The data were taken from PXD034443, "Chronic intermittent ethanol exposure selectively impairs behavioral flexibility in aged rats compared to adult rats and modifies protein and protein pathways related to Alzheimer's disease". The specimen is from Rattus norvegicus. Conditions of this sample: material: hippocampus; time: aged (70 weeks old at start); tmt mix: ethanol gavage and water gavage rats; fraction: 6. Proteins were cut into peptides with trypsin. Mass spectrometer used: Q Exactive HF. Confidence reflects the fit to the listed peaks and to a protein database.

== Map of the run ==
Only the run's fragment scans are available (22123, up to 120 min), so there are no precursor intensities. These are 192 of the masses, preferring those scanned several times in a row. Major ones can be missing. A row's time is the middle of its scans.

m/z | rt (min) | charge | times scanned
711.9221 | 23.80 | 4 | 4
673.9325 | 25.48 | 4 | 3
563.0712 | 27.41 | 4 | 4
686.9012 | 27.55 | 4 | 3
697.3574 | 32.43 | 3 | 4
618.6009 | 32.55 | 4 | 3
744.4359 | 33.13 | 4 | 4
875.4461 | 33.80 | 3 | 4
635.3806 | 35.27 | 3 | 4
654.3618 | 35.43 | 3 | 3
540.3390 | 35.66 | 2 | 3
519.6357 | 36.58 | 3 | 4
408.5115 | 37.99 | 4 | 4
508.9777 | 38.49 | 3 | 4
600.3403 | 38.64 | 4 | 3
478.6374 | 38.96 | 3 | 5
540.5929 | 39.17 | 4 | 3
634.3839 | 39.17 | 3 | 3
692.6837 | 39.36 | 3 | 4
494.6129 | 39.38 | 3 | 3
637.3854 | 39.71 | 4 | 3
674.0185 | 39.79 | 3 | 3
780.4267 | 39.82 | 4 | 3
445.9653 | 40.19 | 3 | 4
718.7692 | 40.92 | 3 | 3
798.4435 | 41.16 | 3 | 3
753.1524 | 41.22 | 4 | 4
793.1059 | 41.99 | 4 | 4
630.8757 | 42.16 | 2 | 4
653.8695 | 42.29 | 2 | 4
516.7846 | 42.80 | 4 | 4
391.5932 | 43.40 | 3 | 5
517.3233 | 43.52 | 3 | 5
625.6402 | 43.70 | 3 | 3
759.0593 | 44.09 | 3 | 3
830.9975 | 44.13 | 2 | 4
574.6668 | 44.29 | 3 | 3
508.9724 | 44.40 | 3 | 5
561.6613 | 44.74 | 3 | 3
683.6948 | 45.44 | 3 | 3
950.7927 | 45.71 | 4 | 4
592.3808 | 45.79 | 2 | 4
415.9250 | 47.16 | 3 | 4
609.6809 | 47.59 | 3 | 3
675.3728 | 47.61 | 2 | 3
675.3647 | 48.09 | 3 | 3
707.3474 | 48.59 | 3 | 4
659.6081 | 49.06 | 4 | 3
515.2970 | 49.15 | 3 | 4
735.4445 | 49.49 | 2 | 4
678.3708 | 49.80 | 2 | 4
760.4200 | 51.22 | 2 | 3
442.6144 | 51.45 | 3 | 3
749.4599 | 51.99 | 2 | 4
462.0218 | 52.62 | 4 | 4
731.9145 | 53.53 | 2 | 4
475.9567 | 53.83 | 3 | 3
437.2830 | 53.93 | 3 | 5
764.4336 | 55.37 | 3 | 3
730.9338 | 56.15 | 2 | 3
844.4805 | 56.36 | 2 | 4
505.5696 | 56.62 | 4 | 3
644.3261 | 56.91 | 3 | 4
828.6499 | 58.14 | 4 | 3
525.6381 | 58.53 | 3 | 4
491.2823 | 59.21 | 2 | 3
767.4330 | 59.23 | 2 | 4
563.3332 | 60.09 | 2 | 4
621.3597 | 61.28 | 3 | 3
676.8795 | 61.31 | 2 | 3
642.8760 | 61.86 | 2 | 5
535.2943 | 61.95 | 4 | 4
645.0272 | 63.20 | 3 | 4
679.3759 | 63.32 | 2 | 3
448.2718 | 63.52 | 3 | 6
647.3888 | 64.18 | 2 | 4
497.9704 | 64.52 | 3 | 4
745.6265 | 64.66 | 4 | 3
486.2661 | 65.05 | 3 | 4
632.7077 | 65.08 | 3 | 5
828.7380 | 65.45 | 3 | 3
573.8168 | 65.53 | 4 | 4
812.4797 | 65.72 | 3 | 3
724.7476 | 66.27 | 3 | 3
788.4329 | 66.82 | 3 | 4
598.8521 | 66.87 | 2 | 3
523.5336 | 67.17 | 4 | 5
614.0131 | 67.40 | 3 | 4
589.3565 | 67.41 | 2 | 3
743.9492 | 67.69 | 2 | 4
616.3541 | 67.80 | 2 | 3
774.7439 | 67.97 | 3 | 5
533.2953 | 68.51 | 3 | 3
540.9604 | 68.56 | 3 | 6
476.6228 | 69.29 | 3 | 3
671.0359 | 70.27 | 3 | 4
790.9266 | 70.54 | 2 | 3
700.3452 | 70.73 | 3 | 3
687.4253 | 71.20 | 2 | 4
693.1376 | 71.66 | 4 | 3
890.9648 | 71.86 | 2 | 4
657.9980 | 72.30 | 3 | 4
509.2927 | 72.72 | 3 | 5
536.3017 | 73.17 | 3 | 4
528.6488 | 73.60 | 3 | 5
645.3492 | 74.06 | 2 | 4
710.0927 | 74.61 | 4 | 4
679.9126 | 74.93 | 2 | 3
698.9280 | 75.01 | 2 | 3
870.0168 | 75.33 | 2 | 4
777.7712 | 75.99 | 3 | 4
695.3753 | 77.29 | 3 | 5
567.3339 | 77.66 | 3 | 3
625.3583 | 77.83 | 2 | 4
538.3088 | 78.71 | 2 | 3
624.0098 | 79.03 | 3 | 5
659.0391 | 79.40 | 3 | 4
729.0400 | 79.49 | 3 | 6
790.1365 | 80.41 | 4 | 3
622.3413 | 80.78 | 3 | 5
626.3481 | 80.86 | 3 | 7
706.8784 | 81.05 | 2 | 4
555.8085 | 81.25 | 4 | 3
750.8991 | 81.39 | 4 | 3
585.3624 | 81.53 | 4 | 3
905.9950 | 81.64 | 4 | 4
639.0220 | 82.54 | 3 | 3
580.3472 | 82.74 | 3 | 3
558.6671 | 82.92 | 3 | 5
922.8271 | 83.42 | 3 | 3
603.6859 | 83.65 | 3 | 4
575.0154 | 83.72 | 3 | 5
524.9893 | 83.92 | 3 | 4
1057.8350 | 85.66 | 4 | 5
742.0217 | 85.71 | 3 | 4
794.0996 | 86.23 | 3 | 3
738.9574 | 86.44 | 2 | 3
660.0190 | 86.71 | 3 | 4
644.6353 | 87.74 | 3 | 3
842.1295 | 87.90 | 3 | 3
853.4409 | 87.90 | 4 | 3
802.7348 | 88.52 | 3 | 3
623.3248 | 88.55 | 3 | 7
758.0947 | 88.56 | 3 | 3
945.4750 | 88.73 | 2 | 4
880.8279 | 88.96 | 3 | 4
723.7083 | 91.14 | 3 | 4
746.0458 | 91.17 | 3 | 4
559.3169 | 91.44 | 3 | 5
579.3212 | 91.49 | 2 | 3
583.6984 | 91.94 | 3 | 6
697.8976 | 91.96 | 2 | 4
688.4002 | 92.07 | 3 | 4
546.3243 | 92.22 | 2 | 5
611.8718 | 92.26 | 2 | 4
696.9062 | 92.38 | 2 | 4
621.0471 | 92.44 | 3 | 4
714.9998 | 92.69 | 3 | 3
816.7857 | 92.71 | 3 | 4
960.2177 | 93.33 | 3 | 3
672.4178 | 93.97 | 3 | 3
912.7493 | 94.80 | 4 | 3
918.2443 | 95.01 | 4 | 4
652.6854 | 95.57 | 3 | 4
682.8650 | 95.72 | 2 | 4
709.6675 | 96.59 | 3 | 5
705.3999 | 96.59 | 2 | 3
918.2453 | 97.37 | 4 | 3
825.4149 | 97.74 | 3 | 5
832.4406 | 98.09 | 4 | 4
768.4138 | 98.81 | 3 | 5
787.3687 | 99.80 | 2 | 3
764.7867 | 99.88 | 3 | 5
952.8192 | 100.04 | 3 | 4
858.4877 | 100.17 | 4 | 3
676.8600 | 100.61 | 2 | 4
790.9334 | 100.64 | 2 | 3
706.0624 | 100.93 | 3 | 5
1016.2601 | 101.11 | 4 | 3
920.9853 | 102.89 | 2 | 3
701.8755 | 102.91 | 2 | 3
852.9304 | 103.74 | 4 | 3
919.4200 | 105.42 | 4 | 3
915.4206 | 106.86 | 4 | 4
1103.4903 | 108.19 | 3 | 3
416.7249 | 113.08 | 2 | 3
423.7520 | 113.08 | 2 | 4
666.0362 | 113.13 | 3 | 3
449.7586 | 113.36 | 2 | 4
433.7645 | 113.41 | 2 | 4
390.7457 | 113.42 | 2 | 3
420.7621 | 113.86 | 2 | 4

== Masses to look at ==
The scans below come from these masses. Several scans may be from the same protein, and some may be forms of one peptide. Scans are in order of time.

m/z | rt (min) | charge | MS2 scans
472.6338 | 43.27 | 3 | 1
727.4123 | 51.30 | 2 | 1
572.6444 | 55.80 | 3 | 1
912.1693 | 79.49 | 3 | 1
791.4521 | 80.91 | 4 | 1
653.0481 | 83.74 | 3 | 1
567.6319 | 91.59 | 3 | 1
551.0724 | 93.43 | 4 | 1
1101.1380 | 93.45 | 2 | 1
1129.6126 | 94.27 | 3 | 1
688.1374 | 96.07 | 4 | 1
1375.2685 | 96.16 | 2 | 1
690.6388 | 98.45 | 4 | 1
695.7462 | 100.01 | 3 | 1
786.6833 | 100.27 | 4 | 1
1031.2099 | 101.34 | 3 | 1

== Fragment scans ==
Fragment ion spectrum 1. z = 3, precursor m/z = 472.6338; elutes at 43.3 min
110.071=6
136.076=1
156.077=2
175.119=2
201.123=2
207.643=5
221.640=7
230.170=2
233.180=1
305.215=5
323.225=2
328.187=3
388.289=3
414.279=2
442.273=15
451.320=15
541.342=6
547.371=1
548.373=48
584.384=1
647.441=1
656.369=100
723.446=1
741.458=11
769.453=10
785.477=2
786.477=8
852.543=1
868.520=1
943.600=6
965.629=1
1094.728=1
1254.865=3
Likeliest peptide: (tmtpro)-HVDIVPK(tmtpro) (confident, 99%)
Source protein: Ectopic P-granules 5 autophagy tethering factor (Epg5, A0A0G2JZ84)
Peak annotations:
110.07	immonium H
221.64	b1^2
305.22	cleaved tag
328.19	int. VDI
414.28	a1
442.27	b1
451.32	y1
541.34	b2
548.37	y2
647.44	y3
656.37	b3
741.46	a4
769.45	b4
868.52	b5

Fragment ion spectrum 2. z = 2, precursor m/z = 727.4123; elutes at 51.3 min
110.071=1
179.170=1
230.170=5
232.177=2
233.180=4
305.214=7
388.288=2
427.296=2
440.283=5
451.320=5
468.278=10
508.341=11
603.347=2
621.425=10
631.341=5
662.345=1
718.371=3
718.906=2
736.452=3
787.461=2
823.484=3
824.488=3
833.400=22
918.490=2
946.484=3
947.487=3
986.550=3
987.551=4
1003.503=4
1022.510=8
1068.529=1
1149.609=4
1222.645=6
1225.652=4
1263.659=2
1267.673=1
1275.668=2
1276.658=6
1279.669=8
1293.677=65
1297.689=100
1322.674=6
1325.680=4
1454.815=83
Likeliest peptide: (tmtpro)-YYSDIGK(tmtpro) (confident, 99%)
Source protein: Plexin-A4 (Plxna4, D3ZES7)
Peak annotations:
305.21	cleaved tag
440.28	a1
451.32	y1
468.28	b1
508.34	y2
603.35	a2
621.43	y3
631.34	b2
718.37	b3
718.91	precursor-NH3^2
736.45	y4
823.48	y5
833.40	b4
918.49	a5
946.48	b5
947.49	b5 M+1
986.55	y6
1003.50	b6

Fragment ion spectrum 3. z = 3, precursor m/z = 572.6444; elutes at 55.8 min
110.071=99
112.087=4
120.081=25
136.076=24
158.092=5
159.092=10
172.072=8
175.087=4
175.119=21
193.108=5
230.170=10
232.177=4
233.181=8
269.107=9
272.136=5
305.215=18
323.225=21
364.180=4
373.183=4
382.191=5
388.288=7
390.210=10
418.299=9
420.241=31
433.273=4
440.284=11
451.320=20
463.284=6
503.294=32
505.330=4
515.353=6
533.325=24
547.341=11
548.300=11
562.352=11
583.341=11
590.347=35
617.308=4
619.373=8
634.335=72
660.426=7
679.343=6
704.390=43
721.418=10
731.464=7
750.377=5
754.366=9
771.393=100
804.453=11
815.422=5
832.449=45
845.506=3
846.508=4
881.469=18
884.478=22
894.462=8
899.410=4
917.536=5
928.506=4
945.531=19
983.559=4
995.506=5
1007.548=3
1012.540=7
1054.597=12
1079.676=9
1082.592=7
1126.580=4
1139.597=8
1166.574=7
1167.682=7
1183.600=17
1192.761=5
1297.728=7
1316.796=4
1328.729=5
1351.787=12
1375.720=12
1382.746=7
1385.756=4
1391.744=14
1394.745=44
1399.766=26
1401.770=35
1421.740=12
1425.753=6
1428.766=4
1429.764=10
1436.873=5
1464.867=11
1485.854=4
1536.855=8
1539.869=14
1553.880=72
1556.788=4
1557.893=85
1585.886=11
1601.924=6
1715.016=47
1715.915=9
Likeliest peptide: (tmtpro)-DIGNQLHMLTNR (confident, 99%)
Source protein: Transformation/transcription domain-associated protein (Trrap, A0ABK0M266)
Peak annotations:
110.07	immonium H
112.09	immonium R-NH3
158.09	y1-NH3
172.07	int. GN
175.12	y1
269.11	int. HM
272.14	y2-NH3
305.22	cleaved tag
373.18	y3-NH3
382.19	int. LHM
390.21	y3
420.24	b1
503.29	y4
505.33	a2
533.33	b2
562.35	a3
590.35	b3
617.31	y5-NH3
634.34	y5
704.39	b4
754.37	y6-NH3
771.39	y6
804.45	a5
815.42	b5-NH3
832.45	b5
884.48	y7
917.54	a6
928.51	b6-NH3
945.53	b6
995.51	y8-NH3
1012.54	y8
1054.60	a7
1082.59	b7
1126.58	y9
1166.57	y10-NH3
1183.60	y10
1715.92	precursor

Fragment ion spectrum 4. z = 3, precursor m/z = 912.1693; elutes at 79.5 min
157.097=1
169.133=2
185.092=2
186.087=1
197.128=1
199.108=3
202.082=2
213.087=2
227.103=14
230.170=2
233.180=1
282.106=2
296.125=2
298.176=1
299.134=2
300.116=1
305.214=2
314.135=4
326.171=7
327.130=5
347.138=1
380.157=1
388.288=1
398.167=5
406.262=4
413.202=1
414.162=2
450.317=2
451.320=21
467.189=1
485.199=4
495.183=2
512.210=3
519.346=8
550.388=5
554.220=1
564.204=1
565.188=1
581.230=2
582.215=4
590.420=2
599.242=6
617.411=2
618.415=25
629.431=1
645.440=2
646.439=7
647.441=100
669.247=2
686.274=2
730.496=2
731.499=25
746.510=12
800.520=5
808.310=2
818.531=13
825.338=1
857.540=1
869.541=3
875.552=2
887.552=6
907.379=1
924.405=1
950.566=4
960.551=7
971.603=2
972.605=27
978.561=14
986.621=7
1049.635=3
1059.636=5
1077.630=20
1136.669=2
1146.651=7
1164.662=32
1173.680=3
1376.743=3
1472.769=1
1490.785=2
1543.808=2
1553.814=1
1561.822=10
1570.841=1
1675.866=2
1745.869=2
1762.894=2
Likeliest peptide: (tmtpro)-TLVLSC(cam)VSPDNANSPEVPVK(tmtpro) (confident, 99%)
Source protein: Plexin-A4 (Plxna4, D3ZES7)
Peak annotations:
157.10	int. SP-CO
169.13	int. VP-CO
185.09	int. SP
186.09	int. NA
197.13	int. VP
199.11	int. PE-CO
202.08	int. NS
213.09	int. PD
227.10	int. PE
296.13	int. SPE-H2O
299.13	int. NSP
305.21	cleaved tag
314.14	int. SPE
326.17	int. PEV
327.13	int. PDN
347.14	int. SC(cam)V
398.17	int. PDNA
406.26	b1
413.20	int. SPEV
414.16	int. SPDN
451.32	y1
512.21	int. PDNAN
519.35	b2
550.39	y2
590.42	a3
599.24	int. PDNANS
618.42	b3
629.43	y3-H2O
647.44	y3
731.50	b4
746.51	y4
800.52	b5-H2O
818.53	b5
857.54	y5-H2O
875.55	y5
950.57	a6
960.55	b6-H2O
972.61	y6
978.56	b6
1049.64	a7
1059.64	y7
1077.63	b7
1136.67	a8
1146.65	b8-H2O
1164.66	b8
1173.68	y8
1376.74	b10
1472.77	b11-H2O
1490.79	b11
1543.81	b12-H2O
1553.81	y12-NH3
1561.82	b12
1570.84	y12
1675.87	b13
1745.87	b14-NH3
1762.89	b14

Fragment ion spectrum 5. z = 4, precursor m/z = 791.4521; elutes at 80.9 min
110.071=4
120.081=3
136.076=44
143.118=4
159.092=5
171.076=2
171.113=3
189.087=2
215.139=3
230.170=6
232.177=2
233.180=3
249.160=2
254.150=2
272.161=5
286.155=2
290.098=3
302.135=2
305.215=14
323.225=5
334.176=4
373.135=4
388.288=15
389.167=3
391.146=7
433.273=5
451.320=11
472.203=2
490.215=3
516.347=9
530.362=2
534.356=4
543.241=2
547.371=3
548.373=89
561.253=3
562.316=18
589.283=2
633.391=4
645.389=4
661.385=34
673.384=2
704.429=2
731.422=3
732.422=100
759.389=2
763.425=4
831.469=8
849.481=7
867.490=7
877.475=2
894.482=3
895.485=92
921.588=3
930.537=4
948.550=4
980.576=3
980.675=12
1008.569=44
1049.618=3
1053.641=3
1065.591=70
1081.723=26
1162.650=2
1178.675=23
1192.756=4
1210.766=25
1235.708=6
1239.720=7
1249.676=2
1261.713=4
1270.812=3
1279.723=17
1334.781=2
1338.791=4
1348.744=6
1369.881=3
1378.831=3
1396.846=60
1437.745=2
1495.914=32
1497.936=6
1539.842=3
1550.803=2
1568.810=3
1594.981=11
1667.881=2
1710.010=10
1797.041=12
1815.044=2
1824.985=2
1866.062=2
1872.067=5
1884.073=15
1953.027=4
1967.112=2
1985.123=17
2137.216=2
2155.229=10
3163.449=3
Likeliest peptide: (tmtpro)-QEVAYIGITSSDVVWETK(tmtpro)PK(tmtpro) (confident, 99%)
Source protein: Vacuolar protein sorting 13 homolog A (Vps13a, A0A8I6A4A2)
Peak annotations:
136.08	immonium Y
143.12	int. VA-CO
159.09	immonium W
171.08	int. TS-H2O
171.11	int. VA
189.09	int. TS
215.14	int. IT
254.15	int. GIT-H2O
272.16	int. GIT
286.16	int. VW
290.10	int. SSD
302.14	int. SDV
305.22	cleaved tag
334.18	int. VAY
389.17	int. SSDV
391.15	int. TSSD
433.27	b1
451.32	y1
516.35	int. TK(tmtpro)-H2O
530.36	y2-H2O
534.36	int. TK(tmtpro)
548.37	y2
562.32	b2
633.39	a3
661.39	b3
704.43	a4
732.42	b4
849.48	int. WETK(tmtpro)
867.49	a5
877.48	b5-H2O
895.49	b5
980.58	a6
980.68	y3
1008.57	b6
1065.59	b7
1081.72	y4
1178.68	b8
1192.76	y5-H2O
1210.77	y5
1261.71	b9-H2O
1279.72	b9
1348.74	b10-H2O
1378.83	y6-H2O
1396.85	y6
1495.91	y7
1550.80	b12-H2O
1568.81	b12
1594.98	y8
1667.88	b13
1710.01	y9
1797.04	y10
1866.06	y11-H2O
1884.07	y11
1953.03	b15
1967.11	y12-H2O
1985.12	y12
2137.22	y14-H2O
2155.23	y14

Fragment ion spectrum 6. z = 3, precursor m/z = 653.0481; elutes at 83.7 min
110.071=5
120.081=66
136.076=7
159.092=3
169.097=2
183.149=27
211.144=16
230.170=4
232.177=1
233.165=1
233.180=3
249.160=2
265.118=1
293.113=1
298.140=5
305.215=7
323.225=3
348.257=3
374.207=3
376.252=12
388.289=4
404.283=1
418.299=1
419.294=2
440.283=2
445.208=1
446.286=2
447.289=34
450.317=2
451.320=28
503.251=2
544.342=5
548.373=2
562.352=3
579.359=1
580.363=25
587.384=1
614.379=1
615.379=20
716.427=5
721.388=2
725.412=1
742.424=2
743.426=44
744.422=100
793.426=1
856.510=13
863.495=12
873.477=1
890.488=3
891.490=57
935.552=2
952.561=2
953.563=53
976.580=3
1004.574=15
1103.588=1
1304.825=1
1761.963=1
Likeliest peptide: (tmtpro)-AAPAEFIPLYEK(tmtpro) (confident, 99%)
Source protein: Ectopic P-granules 5 autophagy tethering factor (Epg5, A0A0G2JZ84)
Peak annotations:
120.08	immonium F
136.08	immonium Y
169.10	int. AP
183.15	int. IP-CO
211.14	int. IP
265.12	int. YE-CO
293.11	int. YE
298.14	int. PAE
305.22	cleaved tag
348.26	a1
374.21	int. PLY
376.25	b1
419.29	a2
445.21	int. PAEF
447.29	b2
451.32	y1
503.25	int. PLYE
544.34	b3
562.35	y2-H2O
580.36	y2
587.38	a4
615.38	b4
716.43	a5
725.41	y3-H2O
743.43	y3
744.42	b5
856.51	y4
863.50	a6
873.48	b6-H2O
891.49	b6
935.55	y5-H2O
953.56	y5
976.58	a7
1004.57	b7

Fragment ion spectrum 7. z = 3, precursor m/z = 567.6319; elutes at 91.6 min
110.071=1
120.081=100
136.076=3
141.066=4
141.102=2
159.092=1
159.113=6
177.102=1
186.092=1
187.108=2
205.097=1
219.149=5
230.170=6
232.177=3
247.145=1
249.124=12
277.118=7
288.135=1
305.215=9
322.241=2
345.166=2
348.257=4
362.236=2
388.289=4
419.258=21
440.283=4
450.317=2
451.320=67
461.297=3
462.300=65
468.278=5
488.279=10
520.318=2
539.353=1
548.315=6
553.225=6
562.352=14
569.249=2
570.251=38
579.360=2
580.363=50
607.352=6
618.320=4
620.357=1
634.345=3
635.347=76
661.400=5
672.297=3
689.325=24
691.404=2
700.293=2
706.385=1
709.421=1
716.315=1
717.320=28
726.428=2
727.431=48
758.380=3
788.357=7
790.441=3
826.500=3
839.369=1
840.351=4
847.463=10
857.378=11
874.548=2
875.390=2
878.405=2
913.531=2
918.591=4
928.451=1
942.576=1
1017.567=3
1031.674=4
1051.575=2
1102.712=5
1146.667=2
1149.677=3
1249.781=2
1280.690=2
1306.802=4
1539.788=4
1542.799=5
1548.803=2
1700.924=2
Likeliest peptide: (tmtpro)-NC(triox)FASVFEK(tmtpro) (probable, 90%)
Source protein: Actin-related protein 2/3 complex subunit 2 (Arpc2, P85970)
Peak annotations:
120.08	immonium F
159.11	int. SV-CO
187.11	int. SV
219.15	int. VF-CO
247.15	int. VF
249.12	int. FE-CO
277.12	int. FE
305.22	cleaved tag
419.26	b1
451.32	y1
553.23	b2-NH3
562.35	y2-H2O
570.25	b2
580.36	y2
689.33	a3
700.29	b3-NH3
709.42	y3-H2O
717.32	b3
727.43	y3
788.36	b4
826.50	y4
857.38	b5-H2O
875.39	b5
913.53	y5

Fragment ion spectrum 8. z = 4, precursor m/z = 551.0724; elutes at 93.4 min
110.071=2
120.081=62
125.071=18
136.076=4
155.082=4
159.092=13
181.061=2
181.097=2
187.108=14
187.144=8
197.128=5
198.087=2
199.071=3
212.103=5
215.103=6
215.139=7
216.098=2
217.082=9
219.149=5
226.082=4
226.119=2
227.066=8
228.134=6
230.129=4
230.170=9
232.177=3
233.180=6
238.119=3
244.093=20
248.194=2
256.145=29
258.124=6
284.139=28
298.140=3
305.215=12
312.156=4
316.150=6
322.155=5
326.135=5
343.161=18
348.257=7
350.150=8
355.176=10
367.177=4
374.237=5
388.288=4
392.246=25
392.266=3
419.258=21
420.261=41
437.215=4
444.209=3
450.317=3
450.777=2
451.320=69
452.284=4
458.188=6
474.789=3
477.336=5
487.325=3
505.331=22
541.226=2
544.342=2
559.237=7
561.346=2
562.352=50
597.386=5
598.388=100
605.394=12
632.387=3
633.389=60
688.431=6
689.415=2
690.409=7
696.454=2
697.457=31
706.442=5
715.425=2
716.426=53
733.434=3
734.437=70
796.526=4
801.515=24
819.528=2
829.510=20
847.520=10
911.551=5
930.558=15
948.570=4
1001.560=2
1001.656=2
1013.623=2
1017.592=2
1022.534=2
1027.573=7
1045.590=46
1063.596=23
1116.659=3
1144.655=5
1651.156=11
Likeliest peptide: (tmtpro)-SIGATLTDVQDVVFK(tmtpro) (confident, 99%)
Source protein: Vacuolar protein sorting 13 homolog A (Vps13a, A0A8I6A4A2)
Peak annotations:
120.08	immonium F
187.11	int. DV-CO
187.14	int. TL-CO
197.13	int. TL-H2O
199.07	int. TD-H2O
215.10	int. DV
215.14	int. TL
216.10	int. QD-CO
217.08	int. TD
228.13	int. VQ
244.09	int. QD
298.14	int. TDV-H2O
305.22	cleaved tag
316.15	int. TDV
343.16	int. DVQ
392.25	b1
444.21	int. TDVQ
451.32	y1
458.19	int. DVQD
477.34	a2
487.33	b2-H2O
505.33	b2
544.34	b3-H2O
562.35	b3
598.39	y2
605.39	a4
633.39	b4
697.46	y3
706.44	a5
716.43	b5-H2O
734.44	b5
796.53	y4
819.53	a6
829.51	b6-H2O
847.52	b6
911.55	y5
930.56	b7-H2O
948.57	b7
1045.59	b8-H2O
1063.60	b8
1144.66	b9-H2O

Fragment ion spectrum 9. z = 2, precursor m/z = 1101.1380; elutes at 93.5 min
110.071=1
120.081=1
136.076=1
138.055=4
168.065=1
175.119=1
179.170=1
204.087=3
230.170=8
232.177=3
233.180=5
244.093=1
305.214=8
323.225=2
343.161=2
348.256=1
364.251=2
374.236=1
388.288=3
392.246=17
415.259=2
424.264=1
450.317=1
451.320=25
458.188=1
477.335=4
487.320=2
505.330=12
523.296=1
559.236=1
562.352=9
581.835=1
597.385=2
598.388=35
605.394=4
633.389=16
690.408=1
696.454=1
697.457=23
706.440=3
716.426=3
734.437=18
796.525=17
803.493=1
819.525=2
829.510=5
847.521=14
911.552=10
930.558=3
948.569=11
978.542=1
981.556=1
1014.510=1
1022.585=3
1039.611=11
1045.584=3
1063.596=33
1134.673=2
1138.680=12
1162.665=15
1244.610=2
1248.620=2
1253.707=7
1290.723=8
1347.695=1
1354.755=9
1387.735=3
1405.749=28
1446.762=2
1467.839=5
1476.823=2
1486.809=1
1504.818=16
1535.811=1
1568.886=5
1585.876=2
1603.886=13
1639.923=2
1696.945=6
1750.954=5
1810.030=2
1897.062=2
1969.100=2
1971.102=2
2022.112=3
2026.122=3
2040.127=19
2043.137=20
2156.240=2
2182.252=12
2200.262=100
The same neutral mass as scan 8, in a different charge state and at about the same time. The peaks in common include scan 8's b6, b7, b8, y1, y2, y3, y4 and y5.
Likeliest peptide: (tmtpro)-SIGATLTDVQDVVFK(tmtpro) (confident, 99%)
Source protein: Vacuolar protein sorting 13 homolog A (Vps13a, A0A8I6A4A2)
Peak annotations:
120.08	immonium F
244.09	int. QD
305.21	cleaved tag
343.16	int. DVQ
364.25	a1
392.25	b1
451.32	y1
458.19	int. DVQD
477.34	a2
487.32	b2-H2O
505.33	b2
562.35	b3
598.39	y2
605.39	a4
633.39	b4
697.46	y3
706.44	a5
716.43	b5-H2O
734.44	b5
796.53	y4
819.53	a6
829.51	b6-H2O
847.52	b6
911.55	y5
930.56	b7-H2O
948.57	b7
1022.59	y6-NH3
1039.61	y6
1045.58	b8-H2O
1063.60	b8
1134.67	a9
1138.68	y7
1162.67	b9
1253.71	y8
1290.72	b10
1354.76	y9
1387.74	b11-H2O
1405.75	b11
1467.84	y10
1476.82	a12
1486.81	b12-H2O
1504.82	b12
1568.89	y11
1585.88	b13-H2O
1603.89	b13
1639.92	y12
1696.95	y13
1750.95	b14
1810.03	y14

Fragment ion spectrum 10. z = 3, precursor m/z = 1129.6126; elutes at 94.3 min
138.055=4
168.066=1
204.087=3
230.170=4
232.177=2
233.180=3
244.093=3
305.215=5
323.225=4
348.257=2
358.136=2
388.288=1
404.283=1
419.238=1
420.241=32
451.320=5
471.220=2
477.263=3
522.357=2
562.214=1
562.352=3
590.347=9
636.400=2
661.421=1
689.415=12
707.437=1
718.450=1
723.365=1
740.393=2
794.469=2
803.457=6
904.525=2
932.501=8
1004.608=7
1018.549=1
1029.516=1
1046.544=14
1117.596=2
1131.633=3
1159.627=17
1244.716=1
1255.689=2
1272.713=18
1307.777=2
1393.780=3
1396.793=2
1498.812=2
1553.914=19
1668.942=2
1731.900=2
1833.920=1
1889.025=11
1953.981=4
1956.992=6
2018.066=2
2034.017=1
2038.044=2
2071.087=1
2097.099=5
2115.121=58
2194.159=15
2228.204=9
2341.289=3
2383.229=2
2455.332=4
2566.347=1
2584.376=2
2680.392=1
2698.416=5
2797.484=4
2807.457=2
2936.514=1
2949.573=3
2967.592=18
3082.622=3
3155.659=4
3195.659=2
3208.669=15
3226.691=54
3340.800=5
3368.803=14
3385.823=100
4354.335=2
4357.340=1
Likeliest peptide: (tmtpro)-N(deam)GIVNENIIPEGYDFVFRPISANAK(tmtpro) (confident, 99%)
Source protein: Vacuolar protein sorting 13 homolog A (Vps13a, A0A8I6A4A2)
Peak annotations:
244.09	int. NE
305.22	cleaved tag
358.14	int. NEN
420.24	b1
451.32	y1
471.22	int. NENI
477.26	b2
522.36	y2
562.21	int. PEGYD
562.35	a3
590.35	b3
636.40	y3
661.42	a4
689.42	b4
707.44	y4
794.47	y5
803.46	b5
932.50	b6
1004.61	y7
1018.55	a7
1029.52	b7-NH3
1046.54	b7
1131.63	a8
1159.63	b8
1244.72	a9
1255.69	b9-NH3
1272.71	b9
1307.78	y9
1498.81	b11
1553.91	y11
1668.94	y12
1833.92	b14
1889.03	y14
2018.07	y15
2097.10	y16-H2O
2115.12	y16
2228.20	y17
2341.29	y18
2383.23	b18
2455.33	y19
2566.35	y20-H2O
2584.38	y20
2680.39	b21
2698.42	y21
2797.48	y22
2936.51	b24
2949.57	y24-H2O
2967.59	y24

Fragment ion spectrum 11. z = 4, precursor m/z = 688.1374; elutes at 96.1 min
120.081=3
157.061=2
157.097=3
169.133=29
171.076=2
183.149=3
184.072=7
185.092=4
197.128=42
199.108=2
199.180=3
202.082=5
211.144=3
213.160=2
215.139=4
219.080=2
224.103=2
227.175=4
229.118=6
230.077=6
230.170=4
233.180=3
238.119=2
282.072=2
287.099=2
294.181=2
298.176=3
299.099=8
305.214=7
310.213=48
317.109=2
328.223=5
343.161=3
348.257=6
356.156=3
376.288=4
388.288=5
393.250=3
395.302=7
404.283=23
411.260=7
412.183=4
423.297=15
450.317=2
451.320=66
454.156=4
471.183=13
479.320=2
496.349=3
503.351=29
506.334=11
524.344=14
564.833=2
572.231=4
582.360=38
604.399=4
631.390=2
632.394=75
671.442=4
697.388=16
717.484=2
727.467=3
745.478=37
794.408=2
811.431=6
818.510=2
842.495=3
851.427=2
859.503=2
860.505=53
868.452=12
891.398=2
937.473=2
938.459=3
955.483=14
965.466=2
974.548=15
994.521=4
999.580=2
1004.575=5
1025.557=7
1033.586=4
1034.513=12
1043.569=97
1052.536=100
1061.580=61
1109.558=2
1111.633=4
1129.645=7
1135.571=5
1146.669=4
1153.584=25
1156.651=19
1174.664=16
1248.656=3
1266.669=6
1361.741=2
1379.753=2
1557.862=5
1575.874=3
Likeliest peptide: (tmtpro)-VVELDNSIPVLLTPSGNDMK(tmtpro) (confident, 99%)
Source protein: Vacuolar protein sorting 13 homolog A (Vps13a, A0A8I6A4A2)
Peak annotations:
157.10	int. PS-CO
169.13	int. PV-CO
183.15	int. IP-CO
184.07	int. NS-H2O
185.09	int. PS
197.13	int. PV
199.11	int. TP
199.18	int. LL-CO
202.08	int. NS
211.14	int. IP
213.16	int. VL
215.14	int. LT
227.18	int. LL
229.12	int. VE
230.08	int. DN
287.10	int. GND
298.18	int. SIP
299.10	int. DNS-H2O
305.21	cleaved tag
310.21	int. IPV
317.11	int. DNS
328.22	int. LLT
343.16	int. LDN
356.16	int. PSGN
376.29	a1
404.28	b1
423.30	int. IPVL
451.32	y1
471.18	int. PSGND
503.35	b2
524.34	int. PVLLT
582.36	y2
604.40	a3
632.39	b3
697.39	y3
717.48	a4
727.47	b4-H2O
745.48	b4
794.41	y4-NH3
811.43	y4
842.50	b5-H2O
851.43	y5-NH3
860.51	b5
868.45	y5
937.47	y6-H2O
938.46	y6-NH3
955.48	y6
974.55	b6
994.52	y16-NH3^2
1033.59	a7
1043.57	b7-H2O
1052.54	y7
1061.58	b7
1135.57	y8-H2O
1146.67	a8
1153.58	y8
1156.65	b8-H2O
1174.66	b8
1248.66	y9-H2O
1266.67	y9
1361.74	y10-H2O
1379.75	y10
1557.86	y12-H2O
1575.87	y12

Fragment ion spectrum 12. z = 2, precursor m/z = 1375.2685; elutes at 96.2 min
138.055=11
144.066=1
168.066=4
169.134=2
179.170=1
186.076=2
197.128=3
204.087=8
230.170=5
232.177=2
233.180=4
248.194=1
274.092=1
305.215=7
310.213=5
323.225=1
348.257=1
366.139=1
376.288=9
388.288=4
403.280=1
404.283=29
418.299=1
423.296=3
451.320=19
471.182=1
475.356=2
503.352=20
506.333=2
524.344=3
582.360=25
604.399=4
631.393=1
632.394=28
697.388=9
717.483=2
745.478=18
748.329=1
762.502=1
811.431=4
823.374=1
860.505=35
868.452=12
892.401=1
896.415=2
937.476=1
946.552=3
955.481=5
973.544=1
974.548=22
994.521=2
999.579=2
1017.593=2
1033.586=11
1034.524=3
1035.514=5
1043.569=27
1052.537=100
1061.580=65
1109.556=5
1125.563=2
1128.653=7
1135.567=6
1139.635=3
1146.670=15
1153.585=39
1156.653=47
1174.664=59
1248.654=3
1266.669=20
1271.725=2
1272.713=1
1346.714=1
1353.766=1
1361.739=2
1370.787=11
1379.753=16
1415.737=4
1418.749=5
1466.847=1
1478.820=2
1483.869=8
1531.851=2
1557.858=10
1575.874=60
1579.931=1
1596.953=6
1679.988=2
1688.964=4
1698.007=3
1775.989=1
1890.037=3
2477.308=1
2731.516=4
Same neutral mass as scan 11, in a different charge state and at about the same time. Shared peaks include that scan's y4, y5, y6, y7, y8, y9, y10 and y12.
Likeliest peptide: (tmtpro)-VVELDNSIPVLLTPSGNDMK(tmtpro) (confident, 99%)
Source protein: Vacuolar protein sorting 13 homolog A (Vps13a, A0A8I6A4A2)
Peak annotations:
169.13	int. PV-CO
197.13	int. PV
305.22	cleaved tag
310.21	int. IPV
376.29	a1
404.28	b1
423.30	int. IPVL
451.32	y1
471.18	int. PSGND
475.36	a2
503.35	b2
524.34	int. PVLLT
582.36	y2
604.40	a3
632.39	b3
697.39	y3
717.48	a4
745.48	b4
811.43	y4
860.51	b5
868.45	y5
937.48	y6-H2O
946.55	a6
955.48	y6
974.55	b6
994.52	y16-NH3^2
1033.59	a7
1034.52	y7-H2O
1035.51	y7-NH3
1043.57	b7-H2O
1052.54	y7
1061.58	b7
1135.57	y8-H2O
1146.67	a8
1153.59	y8
1156.65	b8-H2O
1174.66	b8
1248.65	y9-H2O
1266.67	y9
1271.73	b9
1353.77	b10-NH3
1361.74	y10-H2O
1370.79	b10
1379.75	y10
1466.85	b11-NH3
1478.82	y11
1483.87	b11
1557.86	y12-H2O
1575.87	y12
1579.93	b12-NH3
1596.95	b12
1679.99	b13-H2O
1688.96	y13
1698.01	b13
1775.99	y14
1890.04	y15

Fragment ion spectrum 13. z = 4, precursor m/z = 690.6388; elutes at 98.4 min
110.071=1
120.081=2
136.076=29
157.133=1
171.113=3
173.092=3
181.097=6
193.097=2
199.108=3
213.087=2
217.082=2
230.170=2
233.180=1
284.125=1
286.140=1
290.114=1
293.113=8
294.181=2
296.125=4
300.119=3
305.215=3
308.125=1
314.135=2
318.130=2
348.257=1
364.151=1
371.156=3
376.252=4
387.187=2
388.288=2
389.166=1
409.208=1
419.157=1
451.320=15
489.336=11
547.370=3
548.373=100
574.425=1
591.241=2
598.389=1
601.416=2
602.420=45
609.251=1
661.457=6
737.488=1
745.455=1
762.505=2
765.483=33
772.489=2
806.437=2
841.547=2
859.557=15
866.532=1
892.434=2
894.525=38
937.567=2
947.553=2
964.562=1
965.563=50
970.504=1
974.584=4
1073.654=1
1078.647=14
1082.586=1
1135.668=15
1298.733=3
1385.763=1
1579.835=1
Likeliest peptide: (tmtpro)-ALLYEAIGYSETAVDPTLPK(tmtpro) (confident, 99%)
Source protein: Vacuolar protein sorting 13 homolog A (Vps13a, A0A8I6A4A2)
Peak annotations:
136.08	immonium Y
171.11	int. IG
173.09	int. TA
181.10	int. PT-H2O
199.11	int. PT
213.09	int. DP
217.08	int. SE
286.14	int. AVD
290.11	int. GYS-H2O
293.11	int. YE
296.13	int. DPT-H2O
300.12	int. SET-H2O
305.22	cleaved tag
308.13	int. GYS
314.14	int. DPT
318.13	int. SET
348.26	a1
364.15	int. YEA
376.25	b1
387.19	int. TAVD
389.17	int. SETA
451.32	y1
489.34	b2
548.37	y2
574.43	a3
602.42	b3
661.46	y3
737.49	a4
762.51	y4
765.48	b4
841.55	y5-H2O
859.56	y5
866.53	a5
894.53	b5
937.57	a6
947.55	b6-H2O
965.56	b6
974.58	y6
1073.65	y7
1078.65	b7
1135.67	b8
1298.73	b9
1385.76	b10

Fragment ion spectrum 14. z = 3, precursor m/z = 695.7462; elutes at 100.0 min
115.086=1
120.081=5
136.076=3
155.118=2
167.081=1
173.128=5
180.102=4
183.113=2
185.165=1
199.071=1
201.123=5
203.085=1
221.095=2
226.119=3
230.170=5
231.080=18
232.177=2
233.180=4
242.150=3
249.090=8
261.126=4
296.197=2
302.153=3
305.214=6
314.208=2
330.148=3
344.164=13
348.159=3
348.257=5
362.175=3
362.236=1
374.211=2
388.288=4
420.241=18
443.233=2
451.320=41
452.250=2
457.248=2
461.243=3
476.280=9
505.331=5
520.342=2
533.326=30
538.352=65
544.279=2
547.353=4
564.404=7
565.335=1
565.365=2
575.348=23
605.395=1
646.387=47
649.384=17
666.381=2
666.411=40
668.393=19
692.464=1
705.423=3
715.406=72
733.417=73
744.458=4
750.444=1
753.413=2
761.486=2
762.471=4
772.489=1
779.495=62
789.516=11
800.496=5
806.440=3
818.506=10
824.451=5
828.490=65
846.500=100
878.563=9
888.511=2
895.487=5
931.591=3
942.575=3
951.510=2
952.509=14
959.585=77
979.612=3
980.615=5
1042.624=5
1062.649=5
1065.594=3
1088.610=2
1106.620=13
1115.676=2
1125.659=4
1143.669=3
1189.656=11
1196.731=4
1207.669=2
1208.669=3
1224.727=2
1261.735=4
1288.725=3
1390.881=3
Likeliest peptide: (tmtpro)-GNVASLIM(ox)TVLQSK(tmtpro) (confident, 99%)
Source protein: Plexin-A4 (Plxna4, D3ZES7)
Peak annotations:
173.13	int. SL-CO
183.11	int. SL-H2O
201.12	int. SL
221.10	int. M(ox)T-CO
231.08	int. M(ox)T-H2O
242.15	int. LQ
249.09	int. M(ox)T
261.13	int. IM(ox)
296.20	int. SLI-H2O
305.21	cleaved tag
314.21	int. SLI
330.15	int. M(ox)TV-H2O
344.16	int. IM(ox)T-H2O
348.16	int. M(ox)TV
362.18	int. IM(ox)T
362.24	b1
374.21	int. LIM(ox)
451.32	y1
461.24	int. SLIM(ox)
476.28	b2
520.34	y2-H2O
538.35	y2
547.35	a3
575.35	b3
646.39	b4
649.38	y3-NH3
666.41	y3
668.39	y9-NH3^2
705.42	a5
715.41	b5-H2O
733.42	b5
761.49	y4-H2O
762.47	y4-NH3
779.50	y4
818.51	a6
828.49	b6-H2O
846.50	b6
878.56	y5
931.59	a7
959.59	b7
979.61	y6
1042.62	b8-CH4SO
1062.65	y7-CH4SO
1088.61	b8-H2O
1106.62	b8
1143.67	b9-CH4SO
1189.66	b9-H2O
1207.67	b9
1208.67	b9 M+1
1288.73	b10-H2O

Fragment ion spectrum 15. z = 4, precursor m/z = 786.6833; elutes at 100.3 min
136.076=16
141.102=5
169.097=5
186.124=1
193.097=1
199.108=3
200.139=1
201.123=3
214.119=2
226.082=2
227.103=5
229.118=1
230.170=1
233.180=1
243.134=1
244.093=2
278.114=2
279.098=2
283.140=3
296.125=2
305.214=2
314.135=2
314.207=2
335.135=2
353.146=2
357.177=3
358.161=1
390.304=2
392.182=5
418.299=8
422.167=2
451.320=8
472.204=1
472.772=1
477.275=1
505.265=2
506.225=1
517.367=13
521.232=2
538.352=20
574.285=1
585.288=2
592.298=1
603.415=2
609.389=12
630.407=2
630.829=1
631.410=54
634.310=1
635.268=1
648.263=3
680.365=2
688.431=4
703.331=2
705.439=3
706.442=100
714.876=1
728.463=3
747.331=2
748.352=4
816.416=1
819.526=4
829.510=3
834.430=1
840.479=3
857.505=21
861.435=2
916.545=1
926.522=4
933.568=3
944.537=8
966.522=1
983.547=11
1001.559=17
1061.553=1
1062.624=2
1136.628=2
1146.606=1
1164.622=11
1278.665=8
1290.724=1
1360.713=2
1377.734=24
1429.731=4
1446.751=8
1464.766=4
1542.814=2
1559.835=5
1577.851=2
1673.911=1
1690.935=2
Likeliest peptide: (tmtpro)-LVNPESGYNVSLLYDLENLPASK(tmtpro) (confident, 99%)
Source protein: Actin-related protein 2/3 complex subunit 2 (Arpc2, P85970)
Peak annotations:
136.08	immonium Y
141.10	int. PA-CO
169.10	int. PA
186.12	int. VN-CO
199.11	int. PE-CO
201.12	int. SL
214.12	int. VN
226.08	int. EN-H2O
227.10	int. PE
229.12	int. DL
243.13	int. LE
244.09	int. EN
278.11	int. YN
279.10	int. YD
296.13	int. PES-H2O
305.21	cleaved tag
314.14	int. PES
314.21	int. SLL
335.14	int. GYN
357.18	int. LEN
358.16	int. DLE
390.30	a1
392.18	int. LYD
418.30	b1
422.17	int. SGYN
451.32	y1
472.20	int. DLEN
477.28	int. SLLY
505.27	int. LLYD
517.37	b2
538.35	y2
603.42	a3
609.39	y3
631.41	b3
648.26	int. PESGYN
688.43	y4-H2O
706.44	y4
728.46	b4
819.53	y5
829.51	a5
840.48	y12^2
857.51	b5
916.55	y6-NH3
926.52	b6-H2O
933.57	y6
944.54	b6
983.55	b7-H2O
1001.56	b7
1136.63	a8
1146.61	b8-H2O
1164.62	b8
1278.67	b9
1290.72	y9
1360.71	b10-NH3
1377.73	b10
1446.75	b11-H2O
1464.77	b11
1559.84	b12-H2O
1577.85	b12
1673.91	b13-NH3
1690.94	b13

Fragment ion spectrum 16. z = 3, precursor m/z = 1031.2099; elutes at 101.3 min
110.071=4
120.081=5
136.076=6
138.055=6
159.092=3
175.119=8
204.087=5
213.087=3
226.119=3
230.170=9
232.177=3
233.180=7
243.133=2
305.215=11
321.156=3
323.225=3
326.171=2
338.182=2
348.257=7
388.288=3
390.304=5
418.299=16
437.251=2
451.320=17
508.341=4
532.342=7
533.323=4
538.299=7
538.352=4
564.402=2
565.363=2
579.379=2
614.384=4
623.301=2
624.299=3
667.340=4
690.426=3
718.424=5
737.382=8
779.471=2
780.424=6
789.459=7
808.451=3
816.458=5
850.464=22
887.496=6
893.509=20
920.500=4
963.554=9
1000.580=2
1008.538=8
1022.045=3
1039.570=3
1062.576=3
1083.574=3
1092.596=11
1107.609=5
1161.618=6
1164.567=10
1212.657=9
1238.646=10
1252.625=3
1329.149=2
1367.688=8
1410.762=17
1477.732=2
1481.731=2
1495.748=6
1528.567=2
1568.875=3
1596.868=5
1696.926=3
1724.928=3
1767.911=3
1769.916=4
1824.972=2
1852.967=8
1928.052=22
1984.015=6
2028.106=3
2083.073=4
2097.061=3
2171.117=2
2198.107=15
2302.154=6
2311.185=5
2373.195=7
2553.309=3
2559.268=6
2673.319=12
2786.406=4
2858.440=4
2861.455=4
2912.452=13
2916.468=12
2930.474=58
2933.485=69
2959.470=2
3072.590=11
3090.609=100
Likeliest peptide: (tmtpro)-INWAMEDK(tmtpro)QEMVDIIETVYR (confident, 99%)
Source protein: N-terminal amino-acid N(alpha)-acetyltransferase NatA (Txnl4a, A0ABK0LCJ6)
Peak annotations:
136.08	immonium Y
159.09	immonium W
175.12	y1
305.22	cleaved tag
321.16	y2-NH3
338.18	y2
390.30	a1
418.30	b1
437.25	y3
532.34	b2
538.30	y4
667.34	y5
690.43	a3
718.42	b3
780.42	y6
789.46	b4
893.51	y7
920.50	b5
1008.54	y8
1022.05	y14^2
1107.61	y9
1164.57	b7
1238.65	y10
1329.15	y19-NH3^2
1367.69	y11
1477.73	y12-H2O
1495.75	y12
1568.88	a8
1596.87	b8
1696.93	a9
1724.93	b9
1928.05	y13

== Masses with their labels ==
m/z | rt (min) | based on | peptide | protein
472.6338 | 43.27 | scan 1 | (tmtpro)-HVDIVPK(tmtpro) | Epg5
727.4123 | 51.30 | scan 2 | (tmtpro)-YYSDIGK(tmtpro) | Plxna4
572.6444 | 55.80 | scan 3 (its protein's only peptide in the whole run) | (tmtpro)-DIGNQLHMLTNR | Trrap (rests on one peptide)
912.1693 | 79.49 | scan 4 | (tmtpro)-TLVLSC(cam)VSPDNANSPEVPVK(tmtpro) | Plxna4
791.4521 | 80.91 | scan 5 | (tmtpro)-QEVAYIGITSSDVVWETK(tmtpro)PK(tmtpro) | Vps13a
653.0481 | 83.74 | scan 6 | (tmtpro)-AAPAEFIPLYEK(tmtpro) | Epg5
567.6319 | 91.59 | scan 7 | (tmtpro)-NC(triox)FASVFEK(tmtpro) | Arpc2
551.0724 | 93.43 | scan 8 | (tmtpro)-SIGATLTDVQDVVFK(tmtpro) | Vps13a
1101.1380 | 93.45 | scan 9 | (tmtpro)-SIGATLTDVQDVVFK(tmtpro) | Vps13a
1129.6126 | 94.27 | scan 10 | (tmtpro)-N(deam)GIVNENIIPEGYDFVFRPISANAK(tmtpro) | Vps13a
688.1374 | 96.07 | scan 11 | (tmtpro)-VVELDNSIPVLLTPSGNDMK(tmtpro) | Vps13a
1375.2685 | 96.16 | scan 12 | (tmtpro)-VVELDNSIPVLLTPSGNDMK(tmtpro) | Vps13a
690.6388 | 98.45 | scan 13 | (tmtpro)-ALLYEAIGYSETAVDPTLPK(tmtpro) | Vps13a
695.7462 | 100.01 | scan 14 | (tmtpro)-GNVASLIM(ox)TVLQSK(tmtpro) | Plxna4
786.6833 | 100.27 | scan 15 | (tmtpro)-LVNPESGYNVSLLYDLENLPASK(tmtpro) | Arpc2
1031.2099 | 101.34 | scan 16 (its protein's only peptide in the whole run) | (tmtpro)-INWAMEDK(tmtpro)QEMVDIIETVYR | Txnl4a (rests on one peptide)

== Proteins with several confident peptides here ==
- Scans 1 and 6: 2 peptides of Ectopic P-granules 5 autophagy tethering factor (Epg5, A0A0G2JZ84). These scans cover residues 1734-1745 and 2202-2208 of its 2575 residues.
- Scans 2, 4 and 14: 3 peptides of Plexin-A4 (Plxna4, D3ZES7). These scans cover residues 1383-1396, 1498-1517 and 1813-1819 of its 1893 residues.
- Scans 5, 8, 9, 10, 11, 12 and 13: 5 peptides of Vacuolar protein sorting 13 homolog A (Vps13a, A0A8I6A4A2). These scans cover residues 237-261, 463-482, 2535-2554, 2587-2606 and 2803-2817 of its 3167 residues.
- Scans 7 and 15: 2 peptides of Actin-related protein 2/3 complex subunit 2 (Arpc2, P85970). These scans cover residues 84-106 and 119-127 of its 300 residues.